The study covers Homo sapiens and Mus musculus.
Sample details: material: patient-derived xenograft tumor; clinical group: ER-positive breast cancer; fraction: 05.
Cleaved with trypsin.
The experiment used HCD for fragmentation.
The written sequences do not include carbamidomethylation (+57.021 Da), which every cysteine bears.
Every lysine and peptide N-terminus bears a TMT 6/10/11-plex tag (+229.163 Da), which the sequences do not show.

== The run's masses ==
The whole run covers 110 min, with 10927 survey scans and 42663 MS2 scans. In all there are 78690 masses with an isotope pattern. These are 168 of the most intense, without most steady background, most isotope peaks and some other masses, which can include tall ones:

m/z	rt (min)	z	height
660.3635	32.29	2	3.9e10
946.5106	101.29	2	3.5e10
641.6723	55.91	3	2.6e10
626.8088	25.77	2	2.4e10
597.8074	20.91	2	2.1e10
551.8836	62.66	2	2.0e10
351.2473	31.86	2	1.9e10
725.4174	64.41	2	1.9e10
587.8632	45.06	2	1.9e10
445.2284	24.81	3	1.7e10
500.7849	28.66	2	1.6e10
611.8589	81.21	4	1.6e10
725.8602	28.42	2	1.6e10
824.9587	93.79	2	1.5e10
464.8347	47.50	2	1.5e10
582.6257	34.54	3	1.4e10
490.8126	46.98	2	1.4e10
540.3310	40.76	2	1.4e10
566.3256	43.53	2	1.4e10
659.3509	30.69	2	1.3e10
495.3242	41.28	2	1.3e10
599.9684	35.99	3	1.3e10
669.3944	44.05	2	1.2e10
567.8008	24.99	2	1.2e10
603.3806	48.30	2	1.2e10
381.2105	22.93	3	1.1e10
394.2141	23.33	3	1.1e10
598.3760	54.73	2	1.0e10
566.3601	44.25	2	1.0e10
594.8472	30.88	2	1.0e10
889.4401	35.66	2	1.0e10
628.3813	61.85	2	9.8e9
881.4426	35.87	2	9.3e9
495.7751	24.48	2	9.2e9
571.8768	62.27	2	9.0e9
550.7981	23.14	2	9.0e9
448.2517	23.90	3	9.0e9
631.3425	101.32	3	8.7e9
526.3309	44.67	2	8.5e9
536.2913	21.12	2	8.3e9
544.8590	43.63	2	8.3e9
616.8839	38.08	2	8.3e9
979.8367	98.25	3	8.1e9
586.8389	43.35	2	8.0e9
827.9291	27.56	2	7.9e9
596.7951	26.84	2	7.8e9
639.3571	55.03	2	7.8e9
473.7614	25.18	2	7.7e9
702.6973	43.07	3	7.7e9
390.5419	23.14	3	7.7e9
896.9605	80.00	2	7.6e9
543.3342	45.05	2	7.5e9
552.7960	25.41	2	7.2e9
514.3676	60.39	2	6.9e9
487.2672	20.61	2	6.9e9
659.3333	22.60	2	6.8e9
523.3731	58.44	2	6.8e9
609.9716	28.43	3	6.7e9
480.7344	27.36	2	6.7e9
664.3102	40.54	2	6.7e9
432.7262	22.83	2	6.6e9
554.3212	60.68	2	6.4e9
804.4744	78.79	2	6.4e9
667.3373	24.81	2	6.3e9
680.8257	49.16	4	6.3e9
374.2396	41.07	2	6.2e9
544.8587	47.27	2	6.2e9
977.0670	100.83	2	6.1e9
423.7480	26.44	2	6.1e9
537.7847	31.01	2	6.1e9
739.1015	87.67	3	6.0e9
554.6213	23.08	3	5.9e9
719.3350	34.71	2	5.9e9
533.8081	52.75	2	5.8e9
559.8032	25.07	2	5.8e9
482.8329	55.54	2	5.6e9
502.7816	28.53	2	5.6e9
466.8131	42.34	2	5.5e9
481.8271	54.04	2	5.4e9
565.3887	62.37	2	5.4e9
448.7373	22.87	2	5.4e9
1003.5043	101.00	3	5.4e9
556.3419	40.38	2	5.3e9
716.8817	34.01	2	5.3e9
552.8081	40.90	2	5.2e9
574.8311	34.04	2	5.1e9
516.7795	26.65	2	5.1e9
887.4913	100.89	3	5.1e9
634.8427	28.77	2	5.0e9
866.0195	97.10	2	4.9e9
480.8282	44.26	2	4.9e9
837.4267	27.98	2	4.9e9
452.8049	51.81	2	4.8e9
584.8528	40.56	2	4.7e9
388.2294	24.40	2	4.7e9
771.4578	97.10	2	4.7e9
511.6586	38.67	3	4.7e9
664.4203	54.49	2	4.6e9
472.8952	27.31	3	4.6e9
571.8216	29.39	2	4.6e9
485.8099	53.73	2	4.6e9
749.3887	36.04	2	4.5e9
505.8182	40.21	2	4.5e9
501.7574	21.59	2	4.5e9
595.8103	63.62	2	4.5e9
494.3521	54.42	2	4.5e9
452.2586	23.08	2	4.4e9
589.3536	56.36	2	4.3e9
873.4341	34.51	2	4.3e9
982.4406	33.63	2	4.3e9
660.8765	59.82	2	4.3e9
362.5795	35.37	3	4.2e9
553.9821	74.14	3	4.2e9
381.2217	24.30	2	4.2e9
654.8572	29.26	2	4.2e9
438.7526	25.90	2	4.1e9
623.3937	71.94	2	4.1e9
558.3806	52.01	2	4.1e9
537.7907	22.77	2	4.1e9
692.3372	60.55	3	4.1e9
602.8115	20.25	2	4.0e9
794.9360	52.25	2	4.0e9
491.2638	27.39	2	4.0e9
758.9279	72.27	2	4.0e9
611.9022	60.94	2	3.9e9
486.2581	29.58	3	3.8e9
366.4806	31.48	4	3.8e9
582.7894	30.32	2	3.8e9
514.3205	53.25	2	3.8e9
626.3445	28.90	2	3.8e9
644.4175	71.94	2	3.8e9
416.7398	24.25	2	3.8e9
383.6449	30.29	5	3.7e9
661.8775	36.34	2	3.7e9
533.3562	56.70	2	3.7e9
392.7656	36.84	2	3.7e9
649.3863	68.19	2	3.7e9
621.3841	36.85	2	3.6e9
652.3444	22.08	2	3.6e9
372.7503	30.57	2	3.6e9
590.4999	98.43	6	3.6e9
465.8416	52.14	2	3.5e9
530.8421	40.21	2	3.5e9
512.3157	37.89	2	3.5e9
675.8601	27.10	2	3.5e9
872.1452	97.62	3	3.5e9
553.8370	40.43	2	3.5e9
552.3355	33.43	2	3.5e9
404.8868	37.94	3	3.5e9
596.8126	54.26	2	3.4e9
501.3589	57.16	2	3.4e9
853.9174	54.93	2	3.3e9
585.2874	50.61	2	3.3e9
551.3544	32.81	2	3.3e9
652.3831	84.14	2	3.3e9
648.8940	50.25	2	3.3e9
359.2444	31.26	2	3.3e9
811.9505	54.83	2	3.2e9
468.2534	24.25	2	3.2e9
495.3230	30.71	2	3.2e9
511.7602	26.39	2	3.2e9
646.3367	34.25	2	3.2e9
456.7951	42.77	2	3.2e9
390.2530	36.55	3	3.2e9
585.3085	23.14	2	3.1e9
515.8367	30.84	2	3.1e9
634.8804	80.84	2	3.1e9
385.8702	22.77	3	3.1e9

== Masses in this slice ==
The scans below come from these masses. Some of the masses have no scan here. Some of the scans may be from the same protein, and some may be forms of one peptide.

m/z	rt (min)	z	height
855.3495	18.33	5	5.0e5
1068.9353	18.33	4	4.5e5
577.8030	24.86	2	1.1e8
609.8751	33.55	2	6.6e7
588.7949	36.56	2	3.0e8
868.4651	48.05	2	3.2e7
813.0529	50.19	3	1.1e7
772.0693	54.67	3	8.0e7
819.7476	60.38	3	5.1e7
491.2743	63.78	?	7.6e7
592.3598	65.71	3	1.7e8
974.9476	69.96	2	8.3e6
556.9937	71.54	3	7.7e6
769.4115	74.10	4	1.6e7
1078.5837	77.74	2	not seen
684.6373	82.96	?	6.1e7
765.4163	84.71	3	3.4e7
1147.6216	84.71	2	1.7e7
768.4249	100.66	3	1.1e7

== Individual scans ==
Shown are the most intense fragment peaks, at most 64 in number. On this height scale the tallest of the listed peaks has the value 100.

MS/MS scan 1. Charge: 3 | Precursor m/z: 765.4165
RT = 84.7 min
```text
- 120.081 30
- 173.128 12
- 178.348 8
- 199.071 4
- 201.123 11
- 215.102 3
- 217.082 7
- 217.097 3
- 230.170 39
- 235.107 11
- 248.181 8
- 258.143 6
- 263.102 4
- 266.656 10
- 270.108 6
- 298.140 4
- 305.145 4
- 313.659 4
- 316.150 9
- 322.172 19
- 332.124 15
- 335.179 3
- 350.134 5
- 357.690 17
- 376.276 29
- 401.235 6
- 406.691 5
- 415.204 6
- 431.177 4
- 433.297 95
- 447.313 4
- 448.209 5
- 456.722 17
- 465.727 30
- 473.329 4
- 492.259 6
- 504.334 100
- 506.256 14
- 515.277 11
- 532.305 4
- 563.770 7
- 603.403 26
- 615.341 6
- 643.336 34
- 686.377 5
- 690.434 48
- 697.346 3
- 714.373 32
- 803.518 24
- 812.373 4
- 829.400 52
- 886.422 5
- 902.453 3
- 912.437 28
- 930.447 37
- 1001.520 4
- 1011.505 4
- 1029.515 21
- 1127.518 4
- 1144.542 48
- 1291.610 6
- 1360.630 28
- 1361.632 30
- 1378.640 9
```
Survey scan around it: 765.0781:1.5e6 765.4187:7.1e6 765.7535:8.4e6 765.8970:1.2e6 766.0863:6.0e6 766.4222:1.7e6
What each peak is: 376.28 -> y1 | 433.30 -> y2 | 504.33 -> y3 | 603.40 -> y4 | 690.43 -> y5 | 803.52 -> y6 | 401.24 -> b2 | 515.28 -> b3 | 643.34 -> b4 | 714.37 -> b5 | 829.40 -> b6 | 930.45 -> b7 | 1029.52 -> b8 | 1144.54 -> b9 | 1291.61 -> b10 | 1378.64 -> b11 | 697.35 -> b5-NH3 | 812.37 -> b6-NH3 | 912.44 -> b7-H2O | 1011.51 -> b8-H2O | 1127.52 -> b9-NH3 | 1360.63 -> b11-H2O | 615.34 -> a4 | 686.38 -> a5 | 902.45 -> a7 | 1001.52 -> a8 | 173.13 -> int(TV-CO) | 199.07 -> int(DT-H2O) | 201.12 -> int(TV) | 215.10 -> int(VD) | 217.08 -> int(DT) | 217.10 -> int(FS-H2O) | 235.11 -> int(FS) | 258.14 -> int(SVA) | 263.10 -> int(DF) | 298.14 -> int(DTV-H2O) | 316.15 -> int(DTV) | 332.12 -> int(DFS-H2O) | 350.13 -> int(DFS) | 431.18 -> int(DTVD) | 120.08 -> imm(F) | 230.17 -> tag ion | 1361.63 -> b11-H2O 13C
Peptide matches:
- GNNQADTVDFSIISVAGK (0.99)

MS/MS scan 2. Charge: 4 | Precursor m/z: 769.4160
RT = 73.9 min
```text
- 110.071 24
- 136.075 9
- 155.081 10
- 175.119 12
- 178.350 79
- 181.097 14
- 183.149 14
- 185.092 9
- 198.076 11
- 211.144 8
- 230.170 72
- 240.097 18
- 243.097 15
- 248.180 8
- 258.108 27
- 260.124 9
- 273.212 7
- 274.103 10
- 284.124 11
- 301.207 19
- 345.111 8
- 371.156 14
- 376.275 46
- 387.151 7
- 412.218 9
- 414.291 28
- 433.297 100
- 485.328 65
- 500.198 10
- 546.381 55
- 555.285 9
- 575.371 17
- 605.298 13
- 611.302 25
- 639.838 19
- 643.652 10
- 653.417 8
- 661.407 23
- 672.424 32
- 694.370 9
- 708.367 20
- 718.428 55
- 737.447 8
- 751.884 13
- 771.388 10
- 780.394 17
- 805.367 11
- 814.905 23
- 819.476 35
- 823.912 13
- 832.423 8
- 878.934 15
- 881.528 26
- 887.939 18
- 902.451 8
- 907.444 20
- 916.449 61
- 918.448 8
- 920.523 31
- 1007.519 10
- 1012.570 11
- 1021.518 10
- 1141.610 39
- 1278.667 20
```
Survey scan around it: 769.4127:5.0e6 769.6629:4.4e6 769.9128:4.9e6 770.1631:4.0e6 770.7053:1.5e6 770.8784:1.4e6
What each peak is: 376.28 -> y1 | 433.30 -> y2 | 546.38 -> y3 | 661.41 -> y4 | 718.43 -> y5 | 819.48 -> y6 | 920.52 -> y7 | 301.21 -> b1 | 414.29 -> b2 | 485.33 -> b3 | 653.42 -> b5 | 881.53 -> b7 | 1012.57 -> b8 | 1141.61 -> b9 | 1278.67 -> b10 | 639.84 -> b10(2+) | 708.37 -> b11(2+) | 751.88 -> b12(2+) | 780.39 -> b13(2+) | 823.91 -> b14(2+) | 887.94 -> b15(2+) | 916.45 -> b16(2+) | 611.30 -> b16(3+) | 643.65 -> b17(3+) | 1021.52 -> b18(2+) | 771.39 -> b13-H2O(2+) | 814.91 -> b14-H2O(2+) | 878.93 -> b15-H2O(2+) | 907.44 -> b16-H2O(2+) | 273.21 -> a1 | 155.08 -> int(GP) | 183.15 -> int(PL-CO) | 211.14 -> int(PL) | 260.12 -> int(TTG) | 274.10 -> int(TGD) | 284.12 -> int(PAD) | 110.07 -> imm(H) | 230.17 -> tag ion
Peptide matches:
- ALAPADLMEHHSGSQGPLLTTGDLGK (0.99)

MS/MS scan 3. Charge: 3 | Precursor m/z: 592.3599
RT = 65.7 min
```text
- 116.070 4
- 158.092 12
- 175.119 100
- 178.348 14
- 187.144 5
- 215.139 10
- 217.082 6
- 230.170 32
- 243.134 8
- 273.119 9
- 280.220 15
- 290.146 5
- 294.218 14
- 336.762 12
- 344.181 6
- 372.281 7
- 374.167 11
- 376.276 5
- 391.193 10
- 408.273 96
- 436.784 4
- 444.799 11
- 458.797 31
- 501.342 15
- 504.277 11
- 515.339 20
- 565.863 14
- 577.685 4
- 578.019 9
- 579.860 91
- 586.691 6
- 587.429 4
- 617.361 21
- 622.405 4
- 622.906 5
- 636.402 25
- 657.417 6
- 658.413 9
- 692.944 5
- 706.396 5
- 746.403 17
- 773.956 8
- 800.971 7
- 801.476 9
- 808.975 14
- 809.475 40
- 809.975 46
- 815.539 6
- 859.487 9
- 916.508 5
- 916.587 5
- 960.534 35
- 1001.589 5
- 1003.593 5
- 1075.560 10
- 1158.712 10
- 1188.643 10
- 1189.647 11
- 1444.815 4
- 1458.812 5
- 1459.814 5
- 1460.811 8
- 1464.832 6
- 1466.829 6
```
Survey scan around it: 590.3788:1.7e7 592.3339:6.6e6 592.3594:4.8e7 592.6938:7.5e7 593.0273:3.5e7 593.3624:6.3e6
What each peak is: 175.12 -> y1 | 290.15 -> y2 | 391.19 -> y3 | 504.28 -> y4 | 617.36 -> y5 | 746.40 -> y6 | 859.49 -> y7 | 960.53 -> y8 | 1075.56 -> y9 | 1188.64 -> y10 | 587.43 -> b1 | 294.22 -> b1(2+) | 815.54 -> b3 | 408.27 -> b3(2+) | 916.59 -> b4 | 458.80 -> b4(2+) | 515.34 -> b5(2+) | 1158.71 -> b6 | 579.86 -> b6(2+) | 636.40 -> b7(2+) | 692.94 -> b8(2+) | 158.09 -> y1-NH3 | 273.12 -> y2-NH3 | 374.17 -> y3-NH3 | 187.14 -> int(TI-CO) | 215.14 -> int(TI) | 217.08 -> int(DT) | 243.13 -> int(IE) | 344.18 -> int(TIE) | 230.17 -> tag ion | 1189.65 -> y10 13C
Peptide matches:
- KIDTIEIITDR (0.99)

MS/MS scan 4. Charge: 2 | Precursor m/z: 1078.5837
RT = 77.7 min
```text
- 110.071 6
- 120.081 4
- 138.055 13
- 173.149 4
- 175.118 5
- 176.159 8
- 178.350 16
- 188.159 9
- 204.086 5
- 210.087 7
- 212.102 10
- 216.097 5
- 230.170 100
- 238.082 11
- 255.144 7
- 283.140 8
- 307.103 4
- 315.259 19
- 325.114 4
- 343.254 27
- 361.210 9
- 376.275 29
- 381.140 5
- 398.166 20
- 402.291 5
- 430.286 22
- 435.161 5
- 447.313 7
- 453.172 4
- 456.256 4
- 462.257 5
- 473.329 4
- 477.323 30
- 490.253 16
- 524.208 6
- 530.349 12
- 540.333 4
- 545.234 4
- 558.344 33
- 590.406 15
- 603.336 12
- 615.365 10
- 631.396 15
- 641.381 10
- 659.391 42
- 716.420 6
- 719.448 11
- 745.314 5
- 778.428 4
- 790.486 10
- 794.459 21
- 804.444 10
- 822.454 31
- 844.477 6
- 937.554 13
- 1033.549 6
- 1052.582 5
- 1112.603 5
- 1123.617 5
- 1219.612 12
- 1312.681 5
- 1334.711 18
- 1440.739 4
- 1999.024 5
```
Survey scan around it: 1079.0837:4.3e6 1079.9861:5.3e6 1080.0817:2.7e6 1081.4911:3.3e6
What each peak is: 175.12 -> y1 | 456.26 -> y4 | 1112.60 -> y12 | 1312.68 -> y14 | 1440.74 -> y15 | 361.21 -> b1 | 490.25 -> b2 | 603.34 -> b3 | 716.42 -> b4 | 844.48 -> b5 | 255.14 -> y2-NH3 | 462.26 -> a2 | 230.17 -> tag ion
Peptide matches:
- MELLQAEGATAVTGVPSPR (0.90)

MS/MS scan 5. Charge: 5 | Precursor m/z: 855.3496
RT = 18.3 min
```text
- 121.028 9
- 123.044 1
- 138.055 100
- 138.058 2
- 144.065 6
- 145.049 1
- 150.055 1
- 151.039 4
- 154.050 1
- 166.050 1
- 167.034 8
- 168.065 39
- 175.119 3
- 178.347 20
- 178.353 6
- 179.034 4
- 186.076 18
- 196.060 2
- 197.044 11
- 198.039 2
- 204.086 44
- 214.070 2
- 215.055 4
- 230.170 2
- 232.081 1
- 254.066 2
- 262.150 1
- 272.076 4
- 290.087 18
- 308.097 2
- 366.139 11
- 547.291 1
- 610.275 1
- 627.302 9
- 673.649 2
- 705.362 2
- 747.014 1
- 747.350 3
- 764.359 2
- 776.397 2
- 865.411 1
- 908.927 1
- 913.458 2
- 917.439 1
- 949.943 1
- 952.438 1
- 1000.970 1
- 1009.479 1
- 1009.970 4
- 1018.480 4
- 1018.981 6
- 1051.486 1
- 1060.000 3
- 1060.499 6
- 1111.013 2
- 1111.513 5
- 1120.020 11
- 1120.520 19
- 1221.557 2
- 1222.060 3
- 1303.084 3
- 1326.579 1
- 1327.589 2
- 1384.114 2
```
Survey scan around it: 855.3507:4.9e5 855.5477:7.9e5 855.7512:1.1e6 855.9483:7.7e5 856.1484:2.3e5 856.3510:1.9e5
What each peak is: 175.12 -> y1 | 262.15 -> y2 | 627.30 -> y5 | 764.36 -> y6 | 865.41 -> y7 | 952.44 -> y8 | 610.28 -> y5-NH3 | 138.06 -> HexNAc fragment | 144.07 -> HexNAc fragment | 168.07 -> HexNAc-2H2O | 186.08 -> HexNAc-H2O | 204.09 -> HexNAc | 290.09 -> NeuGc-H2O | 308.10 -> NeuGc | 366.14 -> HexHexNAc | 747.01 -> Y2(3+) | 1018.48 -> Y1(2+) | 1120.02 -> Y2(2+) | 230.17 -> tag ion | 747.35 -> Y2(3+) 13C | 1018.98 -> Y1(2+) 13C | 1120.52 -> Y2(2+) 13C
Peptide matches:
- NGTAHGNSTHPMHSR plus an N-glycan of composition HexNAc5Hex5NeuGc2 (+2439.842 Da), site not determined (0.90)

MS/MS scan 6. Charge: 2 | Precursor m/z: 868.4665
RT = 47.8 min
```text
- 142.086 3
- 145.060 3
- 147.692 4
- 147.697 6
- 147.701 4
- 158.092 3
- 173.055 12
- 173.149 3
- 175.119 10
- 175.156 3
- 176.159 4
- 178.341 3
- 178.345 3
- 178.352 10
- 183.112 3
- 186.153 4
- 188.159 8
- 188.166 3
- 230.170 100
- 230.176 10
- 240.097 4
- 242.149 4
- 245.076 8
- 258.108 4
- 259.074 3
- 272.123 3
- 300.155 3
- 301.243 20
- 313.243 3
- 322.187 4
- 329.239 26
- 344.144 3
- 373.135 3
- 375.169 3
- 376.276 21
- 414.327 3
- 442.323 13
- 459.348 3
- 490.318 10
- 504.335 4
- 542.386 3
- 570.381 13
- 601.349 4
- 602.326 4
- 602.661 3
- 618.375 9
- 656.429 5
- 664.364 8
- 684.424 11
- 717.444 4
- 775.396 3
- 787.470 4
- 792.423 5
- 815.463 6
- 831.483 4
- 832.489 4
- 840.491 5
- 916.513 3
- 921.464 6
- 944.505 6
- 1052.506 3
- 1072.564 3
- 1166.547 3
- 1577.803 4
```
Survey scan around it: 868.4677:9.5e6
What each peak is: 376.28 -> y1 | 504.34 -> y2 | 664.36 -> y3 | 792.42 -> y4 | 921.46 -> y5 | 1052.51 -> y6 | 1166.55 -> y7 | 329.24 -> b1 | 442.32 -> b2 | 570.38 -> b3 | 684.42 -> b4 | 815.46 -> b5 | 944.51 -> b6 | 1072.56 -> b7 | 775.40 -> y4-NH3 | 301.24 -> a1 | 414.33 -> a2 | 542.39 -> a3 | 656.43 -> a4 | 787.47 -> a5 | 916.51 -> a6 | 230.17 -> tag ion
Peptide matches:
- VLQNMEQCQK (0.99)

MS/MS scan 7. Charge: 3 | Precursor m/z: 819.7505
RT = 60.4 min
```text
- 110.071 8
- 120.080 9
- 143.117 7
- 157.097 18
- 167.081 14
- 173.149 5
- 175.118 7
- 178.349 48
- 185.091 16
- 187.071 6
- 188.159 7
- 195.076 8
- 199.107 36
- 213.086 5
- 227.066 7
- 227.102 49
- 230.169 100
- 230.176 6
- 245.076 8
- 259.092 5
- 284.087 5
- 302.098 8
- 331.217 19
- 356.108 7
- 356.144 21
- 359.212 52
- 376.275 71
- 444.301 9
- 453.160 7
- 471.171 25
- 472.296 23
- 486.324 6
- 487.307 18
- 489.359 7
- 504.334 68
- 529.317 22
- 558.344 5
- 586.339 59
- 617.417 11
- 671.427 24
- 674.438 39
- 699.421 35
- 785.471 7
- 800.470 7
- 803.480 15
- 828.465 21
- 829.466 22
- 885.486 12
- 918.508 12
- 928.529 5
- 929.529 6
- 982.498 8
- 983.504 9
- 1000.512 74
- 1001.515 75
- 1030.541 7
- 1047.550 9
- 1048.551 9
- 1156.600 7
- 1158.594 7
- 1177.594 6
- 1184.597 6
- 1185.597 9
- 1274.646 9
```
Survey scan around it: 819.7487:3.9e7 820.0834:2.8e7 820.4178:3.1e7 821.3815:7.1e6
What each peak is: 376.28 -> y1 | 504.33 -> y2 | 617.42 -> y3 | 674.44 -> y4 | 803.48 -> y5 | 918.51 -> y6 | 1047.55 -> y7 | 359.21 -> b1 | 472.30 -> b2 | 529.32 -> b3 | 586.34 -> b4 | 699.42 -> b5 | 828.47 -> b6 | 885.49 -> b7 | 1000.51 -> b8 | 1184.60 -> b10 | 486.32 -> y2-H2O | 487.31 -> y2-NH3 | 785.47 -> y5-H2O | 982.50 -> b8-H2O | 331.22 -> a1 | 444.30 -> a2 | 558.34 -> a4 | 671.43 -> a5 | 800.47 -> a6 | 1156.60 -> a10 | 157.10 -> int(PS-CO) | 167.08 -> int(PS-H2O) | 185.09 -> int(PS) | 187.07 -> int(EG) | 199.11 -> int(PE-CO) | 213.09 -> int(DP) | 227.07 -> int(ED-H2O) | 227.10 -> int(PE) | 245.08 -> int(ED) | 259.09 -> int(EE) | 284.09 -> int(EGD-H2O) | 302.10 -> int(EGD) | 356.14 -> int(PEE) | 471.17 -> int(PEED) | 230.17 -> tag ion | 829.47 -> b6 13C | 983.50 -> b8-H2O 13C | 1001.52 -> b8 13C | 1048.55 -> y7 13C | 1185.60 -> b10 13C
Peptide matches:
- ELGGLEGDPSPEEDEGIQK (0.99)

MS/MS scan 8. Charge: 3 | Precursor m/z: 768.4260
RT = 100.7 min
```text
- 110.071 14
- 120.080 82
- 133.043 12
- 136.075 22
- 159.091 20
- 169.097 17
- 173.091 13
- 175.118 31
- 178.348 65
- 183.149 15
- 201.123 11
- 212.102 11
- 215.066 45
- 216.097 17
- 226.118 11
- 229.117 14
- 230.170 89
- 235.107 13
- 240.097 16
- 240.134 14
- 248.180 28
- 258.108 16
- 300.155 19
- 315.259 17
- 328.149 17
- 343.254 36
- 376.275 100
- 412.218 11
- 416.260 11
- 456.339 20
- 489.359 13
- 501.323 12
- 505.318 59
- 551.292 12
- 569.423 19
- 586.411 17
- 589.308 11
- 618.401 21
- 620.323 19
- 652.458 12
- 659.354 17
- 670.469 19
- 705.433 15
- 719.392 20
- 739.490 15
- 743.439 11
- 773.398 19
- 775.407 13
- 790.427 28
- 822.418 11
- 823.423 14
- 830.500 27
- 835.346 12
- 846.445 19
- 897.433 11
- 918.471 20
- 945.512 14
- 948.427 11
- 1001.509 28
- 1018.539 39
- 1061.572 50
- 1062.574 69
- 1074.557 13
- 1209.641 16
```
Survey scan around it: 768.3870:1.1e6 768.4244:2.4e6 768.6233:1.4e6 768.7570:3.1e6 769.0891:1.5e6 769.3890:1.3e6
What each peak is: 175.12 -> y1 | 589.31 -> y4 | 775.41 -> y6 | 846.45 -> y7 | 945.51 -> y8 | 1074.56 -> y9 | 343.25 -> b1 | 456.34 -> b2 | 569.42 -> b3 | 670.47 -> b4 | 830.50 -> b5 | 652.46 -> b4-H2O | 315.26 -> a1 | 133.04 -> imm(C(cam)) | 159.09 -> imm(W) | 230.17 -> tag ion
Peptide matches:
- LLLTCLSQAEVASVWVER (0.99)
Another precursor seems to contribute: AQESQIDFLNSVIVDLQR (3+), giving 416.26 -> y3 | 743.44 -> y6 | 773.40 -> b5 | 1001.51 -> b7

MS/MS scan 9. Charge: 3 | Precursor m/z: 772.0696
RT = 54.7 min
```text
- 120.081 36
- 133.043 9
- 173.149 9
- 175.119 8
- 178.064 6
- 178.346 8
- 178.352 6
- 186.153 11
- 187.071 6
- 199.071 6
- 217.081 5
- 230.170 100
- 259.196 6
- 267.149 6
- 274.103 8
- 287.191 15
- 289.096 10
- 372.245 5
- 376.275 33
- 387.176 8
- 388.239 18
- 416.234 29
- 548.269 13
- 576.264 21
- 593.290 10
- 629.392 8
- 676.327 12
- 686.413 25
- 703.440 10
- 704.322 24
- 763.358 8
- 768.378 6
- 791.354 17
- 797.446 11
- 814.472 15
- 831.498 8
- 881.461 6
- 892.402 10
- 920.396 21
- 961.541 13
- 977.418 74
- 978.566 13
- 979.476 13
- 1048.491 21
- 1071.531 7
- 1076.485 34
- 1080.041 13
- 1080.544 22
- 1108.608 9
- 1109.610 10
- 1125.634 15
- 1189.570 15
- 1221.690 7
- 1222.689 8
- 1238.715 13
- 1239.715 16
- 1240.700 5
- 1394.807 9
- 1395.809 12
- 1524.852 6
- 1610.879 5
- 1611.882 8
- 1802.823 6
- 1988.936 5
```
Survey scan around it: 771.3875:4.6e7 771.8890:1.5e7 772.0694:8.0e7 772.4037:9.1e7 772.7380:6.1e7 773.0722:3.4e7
What each peak is: 376.28 -> y1 | 703.44 -> y4 | 831.50 -> y5 | 978.57 -> y6 | 1125.63 -> y7 | 1238.72 -> y8 | 1394.81 -> y10 | 1610.88 -> y12 | 287.19 -> b1 | 416.23 -> b2 | 576.26 -> b3 | 704.32 -> b4 | 791.35 -> b5 | 920.40 -> b6 | 977.42 -> b7 | 1076.49 -> b8 | 1189.57 -> b9 | 629.39 -> y3-NH3 | 686.41 -> y4-NH3 | 814.47 -> y5-NH3 | 961.54 -> y6-NH3 | 1108.61 -> y7-NH3 | 1221.69 -> y8-NH3 | 259.20 -> a1 | 388.24 -> a2 | 548.27 -> a3 | 676.33 -> a4 | 763.36 -> a5 | 892.40 -> a6 | 1048.49 -> a8 | 187.07 -> int(EG) | 199.07 -> int(SE-H2O) | 217.08 -> int(SE) | 274.10 -> int(SEG) | 289.10 -> int(CQ) | 120.08 -> imm(F) | 133.04 -> imm(C(cam)) | 230.17 -> tag ion | 1109.61 -> y7-NH3 13C | 1222.69 -> y8-NH3 13C | 1239.72 -> y8 13C | 1395.81 -> y10 13C | 1611.88 -> y12 13C
Peptide matches:
- GECQSEGVLFFQGNRK (0.99)

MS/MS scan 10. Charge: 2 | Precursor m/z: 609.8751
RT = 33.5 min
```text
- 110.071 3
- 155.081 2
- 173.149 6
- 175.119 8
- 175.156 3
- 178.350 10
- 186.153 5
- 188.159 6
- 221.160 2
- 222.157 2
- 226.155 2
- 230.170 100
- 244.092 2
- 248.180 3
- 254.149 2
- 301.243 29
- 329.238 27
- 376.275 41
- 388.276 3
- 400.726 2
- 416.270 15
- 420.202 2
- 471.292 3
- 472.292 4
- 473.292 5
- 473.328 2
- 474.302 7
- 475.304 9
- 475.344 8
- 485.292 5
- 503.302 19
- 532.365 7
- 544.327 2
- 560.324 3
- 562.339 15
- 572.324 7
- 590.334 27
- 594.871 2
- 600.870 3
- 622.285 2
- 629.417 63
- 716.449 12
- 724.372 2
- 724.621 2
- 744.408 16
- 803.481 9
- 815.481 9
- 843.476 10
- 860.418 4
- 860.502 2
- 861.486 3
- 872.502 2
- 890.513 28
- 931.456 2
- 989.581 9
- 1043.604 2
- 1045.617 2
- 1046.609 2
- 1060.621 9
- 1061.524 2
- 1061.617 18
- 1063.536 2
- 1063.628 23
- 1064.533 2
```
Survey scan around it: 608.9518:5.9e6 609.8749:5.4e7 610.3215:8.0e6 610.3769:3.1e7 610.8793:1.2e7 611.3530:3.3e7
What each peak is: 376.28 -> y1 | 475.34 -> y2 | 532.37 -> y3 | 629.42 -> y4 | 716.45 -> y5 | 803.48 -> y6 | 890.51 -> y7 | 329.24 -> b1 | 416.27 -> b2 | 503.30 -> b3 | 590.33 -> b4 | 744.41 -> b6 | 843.48 -> b7 | 872.50 -> y7-H2O | 485.29 -> b3-H2O | 572.32 -> b4-H2O | 301.24 -> a1 | 388.28 -> a2 | 475.30 -> a3 | 562.34 -> a4 | 815.48 -> a7 | 600.87 -> precursor-H2O(2+) | 155.08 -> int(PG) | 254.15 -> int(PGV) | 230.17 -> tag ion
Peptide matches:
- VSSSPGVK (0.99)

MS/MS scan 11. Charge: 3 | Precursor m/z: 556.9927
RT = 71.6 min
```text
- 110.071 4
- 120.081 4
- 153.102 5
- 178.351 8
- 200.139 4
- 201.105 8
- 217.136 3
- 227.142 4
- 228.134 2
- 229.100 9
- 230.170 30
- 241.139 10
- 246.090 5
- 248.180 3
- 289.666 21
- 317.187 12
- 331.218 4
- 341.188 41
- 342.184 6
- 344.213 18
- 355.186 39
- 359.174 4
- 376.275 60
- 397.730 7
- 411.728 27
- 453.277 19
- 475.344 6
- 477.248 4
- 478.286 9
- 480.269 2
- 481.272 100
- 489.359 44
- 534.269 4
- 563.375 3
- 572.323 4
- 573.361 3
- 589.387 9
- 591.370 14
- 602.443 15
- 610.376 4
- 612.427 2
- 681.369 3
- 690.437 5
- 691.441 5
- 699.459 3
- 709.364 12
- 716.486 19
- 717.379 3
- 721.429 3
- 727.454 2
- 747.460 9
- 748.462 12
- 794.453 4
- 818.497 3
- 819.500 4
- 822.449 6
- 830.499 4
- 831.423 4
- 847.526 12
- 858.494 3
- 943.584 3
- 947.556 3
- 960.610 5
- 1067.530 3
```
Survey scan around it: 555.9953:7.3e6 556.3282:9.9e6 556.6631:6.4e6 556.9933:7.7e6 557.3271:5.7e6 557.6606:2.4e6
What each peak is: 376.28 -> y1 | 489.36 -> y2 | 602.44 -> y3 | 716.49 -> y4 | 847.53 -> y5 | 960.61 -> y6 | 344.21 -> b1 | 481.27 -> b2 | 241.14 -> b2(2+) | 289.67 -> b3(2+) | 709.36 -> b4 | 355.19 -> b4(2+) | 822.45 -> b5 | 411.73 -> b5(2+) | 477.25 -> b6(2+) | 1067.53 -> b7 | 534.27 -> b7(2+) | 699.46 -> y4-NH3 | 830.50 -> y5-NH3 | 943.58 -> y6-NH3 | 453.28 -> a2 | 681.37 -> a4 | 794.45 -> a5 | 200.14 -> int(NL-CO) | 201.11 -> int(PM-CO) | 228.13 -> int(NL) | 229.10 -> int(PM) | 246.09 -> int(MN) | 342.18 -> int(PML) | 359.17 -> int(LMN) | 110.07 -> imm(H) | 230.17 -> tag ion
Peptide matches:
- NHPMLMNLLK (0.99)

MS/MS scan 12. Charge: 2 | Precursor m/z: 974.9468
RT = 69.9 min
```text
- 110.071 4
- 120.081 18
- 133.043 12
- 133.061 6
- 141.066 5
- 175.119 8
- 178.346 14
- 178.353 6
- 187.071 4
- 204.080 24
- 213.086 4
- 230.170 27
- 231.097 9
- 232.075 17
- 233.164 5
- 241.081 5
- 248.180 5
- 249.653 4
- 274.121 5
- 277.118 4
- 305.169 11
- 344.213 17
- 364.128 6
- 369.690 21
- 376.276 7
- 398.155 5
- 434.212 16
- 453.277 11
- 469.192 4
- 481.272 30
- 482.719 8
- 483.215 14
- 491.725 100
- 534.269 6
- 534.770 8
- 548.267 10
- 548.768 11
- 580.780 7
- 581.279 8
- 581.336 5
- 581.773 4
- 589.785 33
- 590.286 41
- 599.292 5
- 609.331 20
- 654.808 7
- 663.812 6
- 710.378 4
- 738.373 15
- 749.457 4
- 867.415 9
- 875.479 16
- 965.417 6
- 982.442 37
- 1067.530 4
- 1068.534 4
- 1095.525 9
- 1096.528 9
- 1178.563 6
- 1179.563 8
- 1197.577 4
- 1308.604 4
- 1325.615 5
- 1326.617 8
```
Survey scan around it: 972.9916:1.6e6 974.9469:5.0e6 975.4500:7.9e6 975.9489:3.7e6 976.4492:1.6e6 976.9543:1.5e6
What each peak is: 133.06 -> y1 | 364.13 -> y3 | 344.21 -> b1 | 481.27 -> b2 | 609.33 -> b3 | 738.37 -> b4 | 867.42 -> b5 | 982.44 -> b6 | 1095.53 -> b7 | 548.27 -> b7(2+) | 1325.62 -> b9 | 187.07 -> y2-NH3 | 965.42 -> b6-NH3 | 1178.56 -> b8-H2O | 589.79 -> b8-H2O(2+) | 453.28 -> a2 | 581.34 -> a3 | 710.38 -> a4 | 1067.53 -> a7 | 204.08 -> int(CA-CO) | 213.09 -> int(TE-H2O) | 231.10 -> int(TE) | 232.08 -> int(CA) | 274.12 -> int(LC) | 277.12 -> int(EF) | 110.07 -> imm(H) | 120.08 -> imm(F) | 133.04 -> imm(C(cam)) | 230.17 -> tag ion | 548.77 -> b7(2+) 13C | 590.29 -> b8-H2O(2+) 13C | 1068.53 -> a7 13C | 1096.53 -> b7 13C | 1326.62 -> b9 13C
Peptide matches:
- NHQEEDLTEFLCAN (0.99)

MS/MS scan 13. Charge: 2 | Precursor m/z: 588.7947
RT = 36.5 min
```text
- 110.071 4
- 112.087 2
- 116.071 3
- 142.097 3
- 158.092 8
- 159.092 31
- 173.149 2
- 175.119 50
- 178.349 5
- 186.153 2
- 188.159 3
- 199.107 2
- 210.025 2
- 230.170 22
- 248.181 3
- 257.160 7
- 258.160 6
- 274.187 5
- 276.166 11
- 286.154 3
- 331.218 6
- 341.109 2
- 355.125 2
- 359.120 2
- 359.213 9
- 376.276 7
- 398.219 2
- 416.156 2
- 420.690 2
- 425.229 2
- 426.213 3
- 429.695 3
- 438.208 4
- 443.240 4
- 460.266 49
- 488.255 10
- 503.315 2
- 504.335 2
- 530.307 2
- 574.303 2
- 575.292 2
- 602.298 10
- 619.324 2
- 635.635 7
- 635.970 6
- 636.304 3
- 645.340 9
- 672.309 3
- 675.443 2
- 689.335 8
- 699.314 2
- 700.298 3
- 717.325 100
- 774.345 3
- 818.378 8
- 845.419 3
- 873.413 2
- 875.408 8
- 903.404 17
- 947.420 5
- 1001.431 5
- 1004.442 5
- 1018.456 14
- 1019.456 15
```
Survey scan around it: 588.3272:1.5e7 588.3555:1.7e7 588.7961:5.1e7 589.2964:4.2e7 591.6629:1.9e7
What each peak is: 175.12 -> y1 | 274.19 -> y2 | 460.27 -> y3 | 575.29 -> y4 | 689.34 -> y5 | 818.38 -> y6 | 359.21 -> b1 | 488.26 -> b2 | 602.30 -> b3 | 717.33 -> b4 | 903.40 -> b5 | 158.09 -> y1-NH3 | 257.16 -> y2-NH3 | 443.24 -> y3-NH3 | 672.31 -> y5-NH3 | 699.31 -> b4-H2O | 700.30 -> b4-NH3 | 331.22 -> a1 | 574.30 -> a3 | 875.41 -> a5 | 258.16 -> int(WV-CO) | 286.15 -> int(WV) | 341.11 -> int(END-H2O) | 359.12 -> int(END) | 416.16 -> int(NDW) | 112.09 -> imm(R-NH3) | 159.09 -> imm(W) | 230.17 -> tag ion
Peptide matches:
- EENDWVR (0.99)

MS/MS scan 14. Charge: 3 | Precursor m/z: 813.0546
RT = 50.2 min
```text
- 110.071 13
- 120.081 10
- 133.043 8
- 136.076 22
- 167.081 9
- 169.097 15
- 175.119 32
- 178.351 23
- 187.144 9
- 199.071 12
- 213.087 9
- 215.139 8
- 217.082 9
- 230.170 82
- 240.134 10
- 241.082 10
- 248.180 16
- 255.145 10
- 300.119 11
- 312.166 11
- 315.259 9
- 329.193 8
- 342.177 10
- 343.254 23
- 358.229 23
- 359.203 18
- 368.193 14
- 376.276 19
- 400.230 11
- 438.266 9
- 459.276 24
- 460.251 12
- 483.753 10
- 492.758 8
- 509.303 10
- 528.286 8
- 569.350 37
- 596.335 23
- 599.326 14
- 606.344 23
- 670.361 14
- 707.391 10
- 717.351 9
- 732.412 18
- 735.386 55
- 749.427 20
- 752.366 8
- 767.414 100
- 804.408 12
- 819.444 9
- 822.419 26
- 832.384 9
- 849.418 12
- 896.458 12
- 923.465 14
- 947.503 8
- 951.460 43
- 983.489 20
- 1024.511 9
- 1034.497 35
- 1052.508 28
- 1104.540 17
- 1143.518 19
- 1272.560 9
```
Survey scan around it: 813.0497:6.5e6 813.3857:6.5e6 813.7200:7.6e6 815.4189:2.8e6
What each peak is: 175.12 -> y1 | 329.19 -> y3 | 400.23 -> y4 | 528.29 -> y5 | 599.33 -> y6 | 670.36 -> y7 | 767.41 -> y8 | 896.46 -> y9 | 983.49 -> y10 | 1143.52 -> y11 | 1272.56 -> y12 | 358.23 -> b1 | 459.28 -> b2 | 606.34 -> b3 | 735.39 -> b4 | 822.42 -> b5 | 951.46 -> b6 | 1052.51 -> b7 | 255.15 -> y2-NH3 | 312.17 -> y3-NH3 | 804.41 -> b5-H2O | 1034.50 -> b7-H2O | 707.39 -> a4 | 923.47 -> a6 | 1024.51 -> a7 | 169.10 -> int(PA) | 187.14 -> int(TL-CO) | 199.07 -> int(ES-H2O) | 215.14 -> int(TL) | 217.08 -> int(ES) | 240.13 -> int(PAA) | 342.18 -> int(AAQA) | 368.19 -> int(PAAQ) | 120.08 -> imm(F) | 133.04 -> imm(C(cam)) | 230.17 -> tag ion
Peptide matches:
- QTFESETLECSEPAAQAGPR (0.99)

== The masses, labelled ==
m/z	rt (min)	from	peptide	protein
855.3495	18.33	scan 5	NGTAHGNSTHPMHSR with an N-glycan of composition HexNAc5Hex5NeuGc2 (+2439.842 Da) (unlocalised)	Hpx
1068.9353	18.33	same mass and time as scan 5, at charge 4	NGTAHGNSTHPMHSR with an N-glycan of composition HexNAc5Hex5NeuGc2 (+2439.842 Da); the site is not settled	Hpx
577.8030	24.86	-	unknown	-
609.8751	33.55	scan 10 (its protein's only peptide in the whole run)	VSSSPGVK	ELF1 (rests on one peptide)
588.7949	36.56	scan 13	EENDWVR	CNPY3
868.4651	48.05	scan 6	VLQNMEQCQK	SAAL1
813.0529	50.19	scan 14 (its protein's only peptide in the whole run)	QTFESETLECSEPAAQAGPR	DOCK8 (rests on one peptide)
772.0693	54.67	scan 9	GECQSEGVLFFQGNRK	Hpx
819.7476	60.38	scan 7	ELGGLEGDPSPEEDEGIQK	CNPY3
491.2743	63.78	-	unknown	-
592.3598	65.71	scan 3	KIDTIEIITDR	HNRNPA2B1
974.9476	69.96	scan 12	NHQEEDLTEFLCAN	CNPY3
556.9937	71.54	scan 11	NHPMLMNLLK	MED1
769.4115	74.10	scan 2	ALAPADLMEHHSGSQGPLLTTGDLGK	MED1
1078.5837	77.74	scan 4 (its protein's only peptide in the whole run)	MELLQAEGATAVTGVPSPR	DMPK (rests on one peptide)
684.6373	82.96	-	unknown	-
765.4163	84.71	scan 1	GNNQADTVDFSIISVAGK	MED1
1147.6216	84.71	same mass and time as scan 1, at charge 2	GNNQADTVDFSIISVAGK	MED1
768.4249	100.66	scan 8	LLLTCLSQAEVASVWVER	SAAL1

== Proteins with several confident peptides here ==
- Scans 1, 2 and 11: 3 peptides of Mediator of RNA polymerase II transcription subunit 1 (MED1, Q15648). These scans cover residues 641-650 and 922-965 of its 1581 residues.
- Scans 5 and 9: 2 peptides of Hemopexin (Hpx, Q91X72, Mus musculus). These scans cover residues 151-166 and 240-254 of its 460 residues.
- Scans 6 and 8: 2 peptides of Protein SAAL1 (SAAL1, Q96ER3). These scans cover residues 159-176 and 359-368 of its 474 residues.
- Scans 7, 12 and 13: 3 peptides of Protein canopy homolog 3 (CNPY3, Q9BT09). These scans cover residues 38-44, 183-196 and 248-266 of its 278 residues.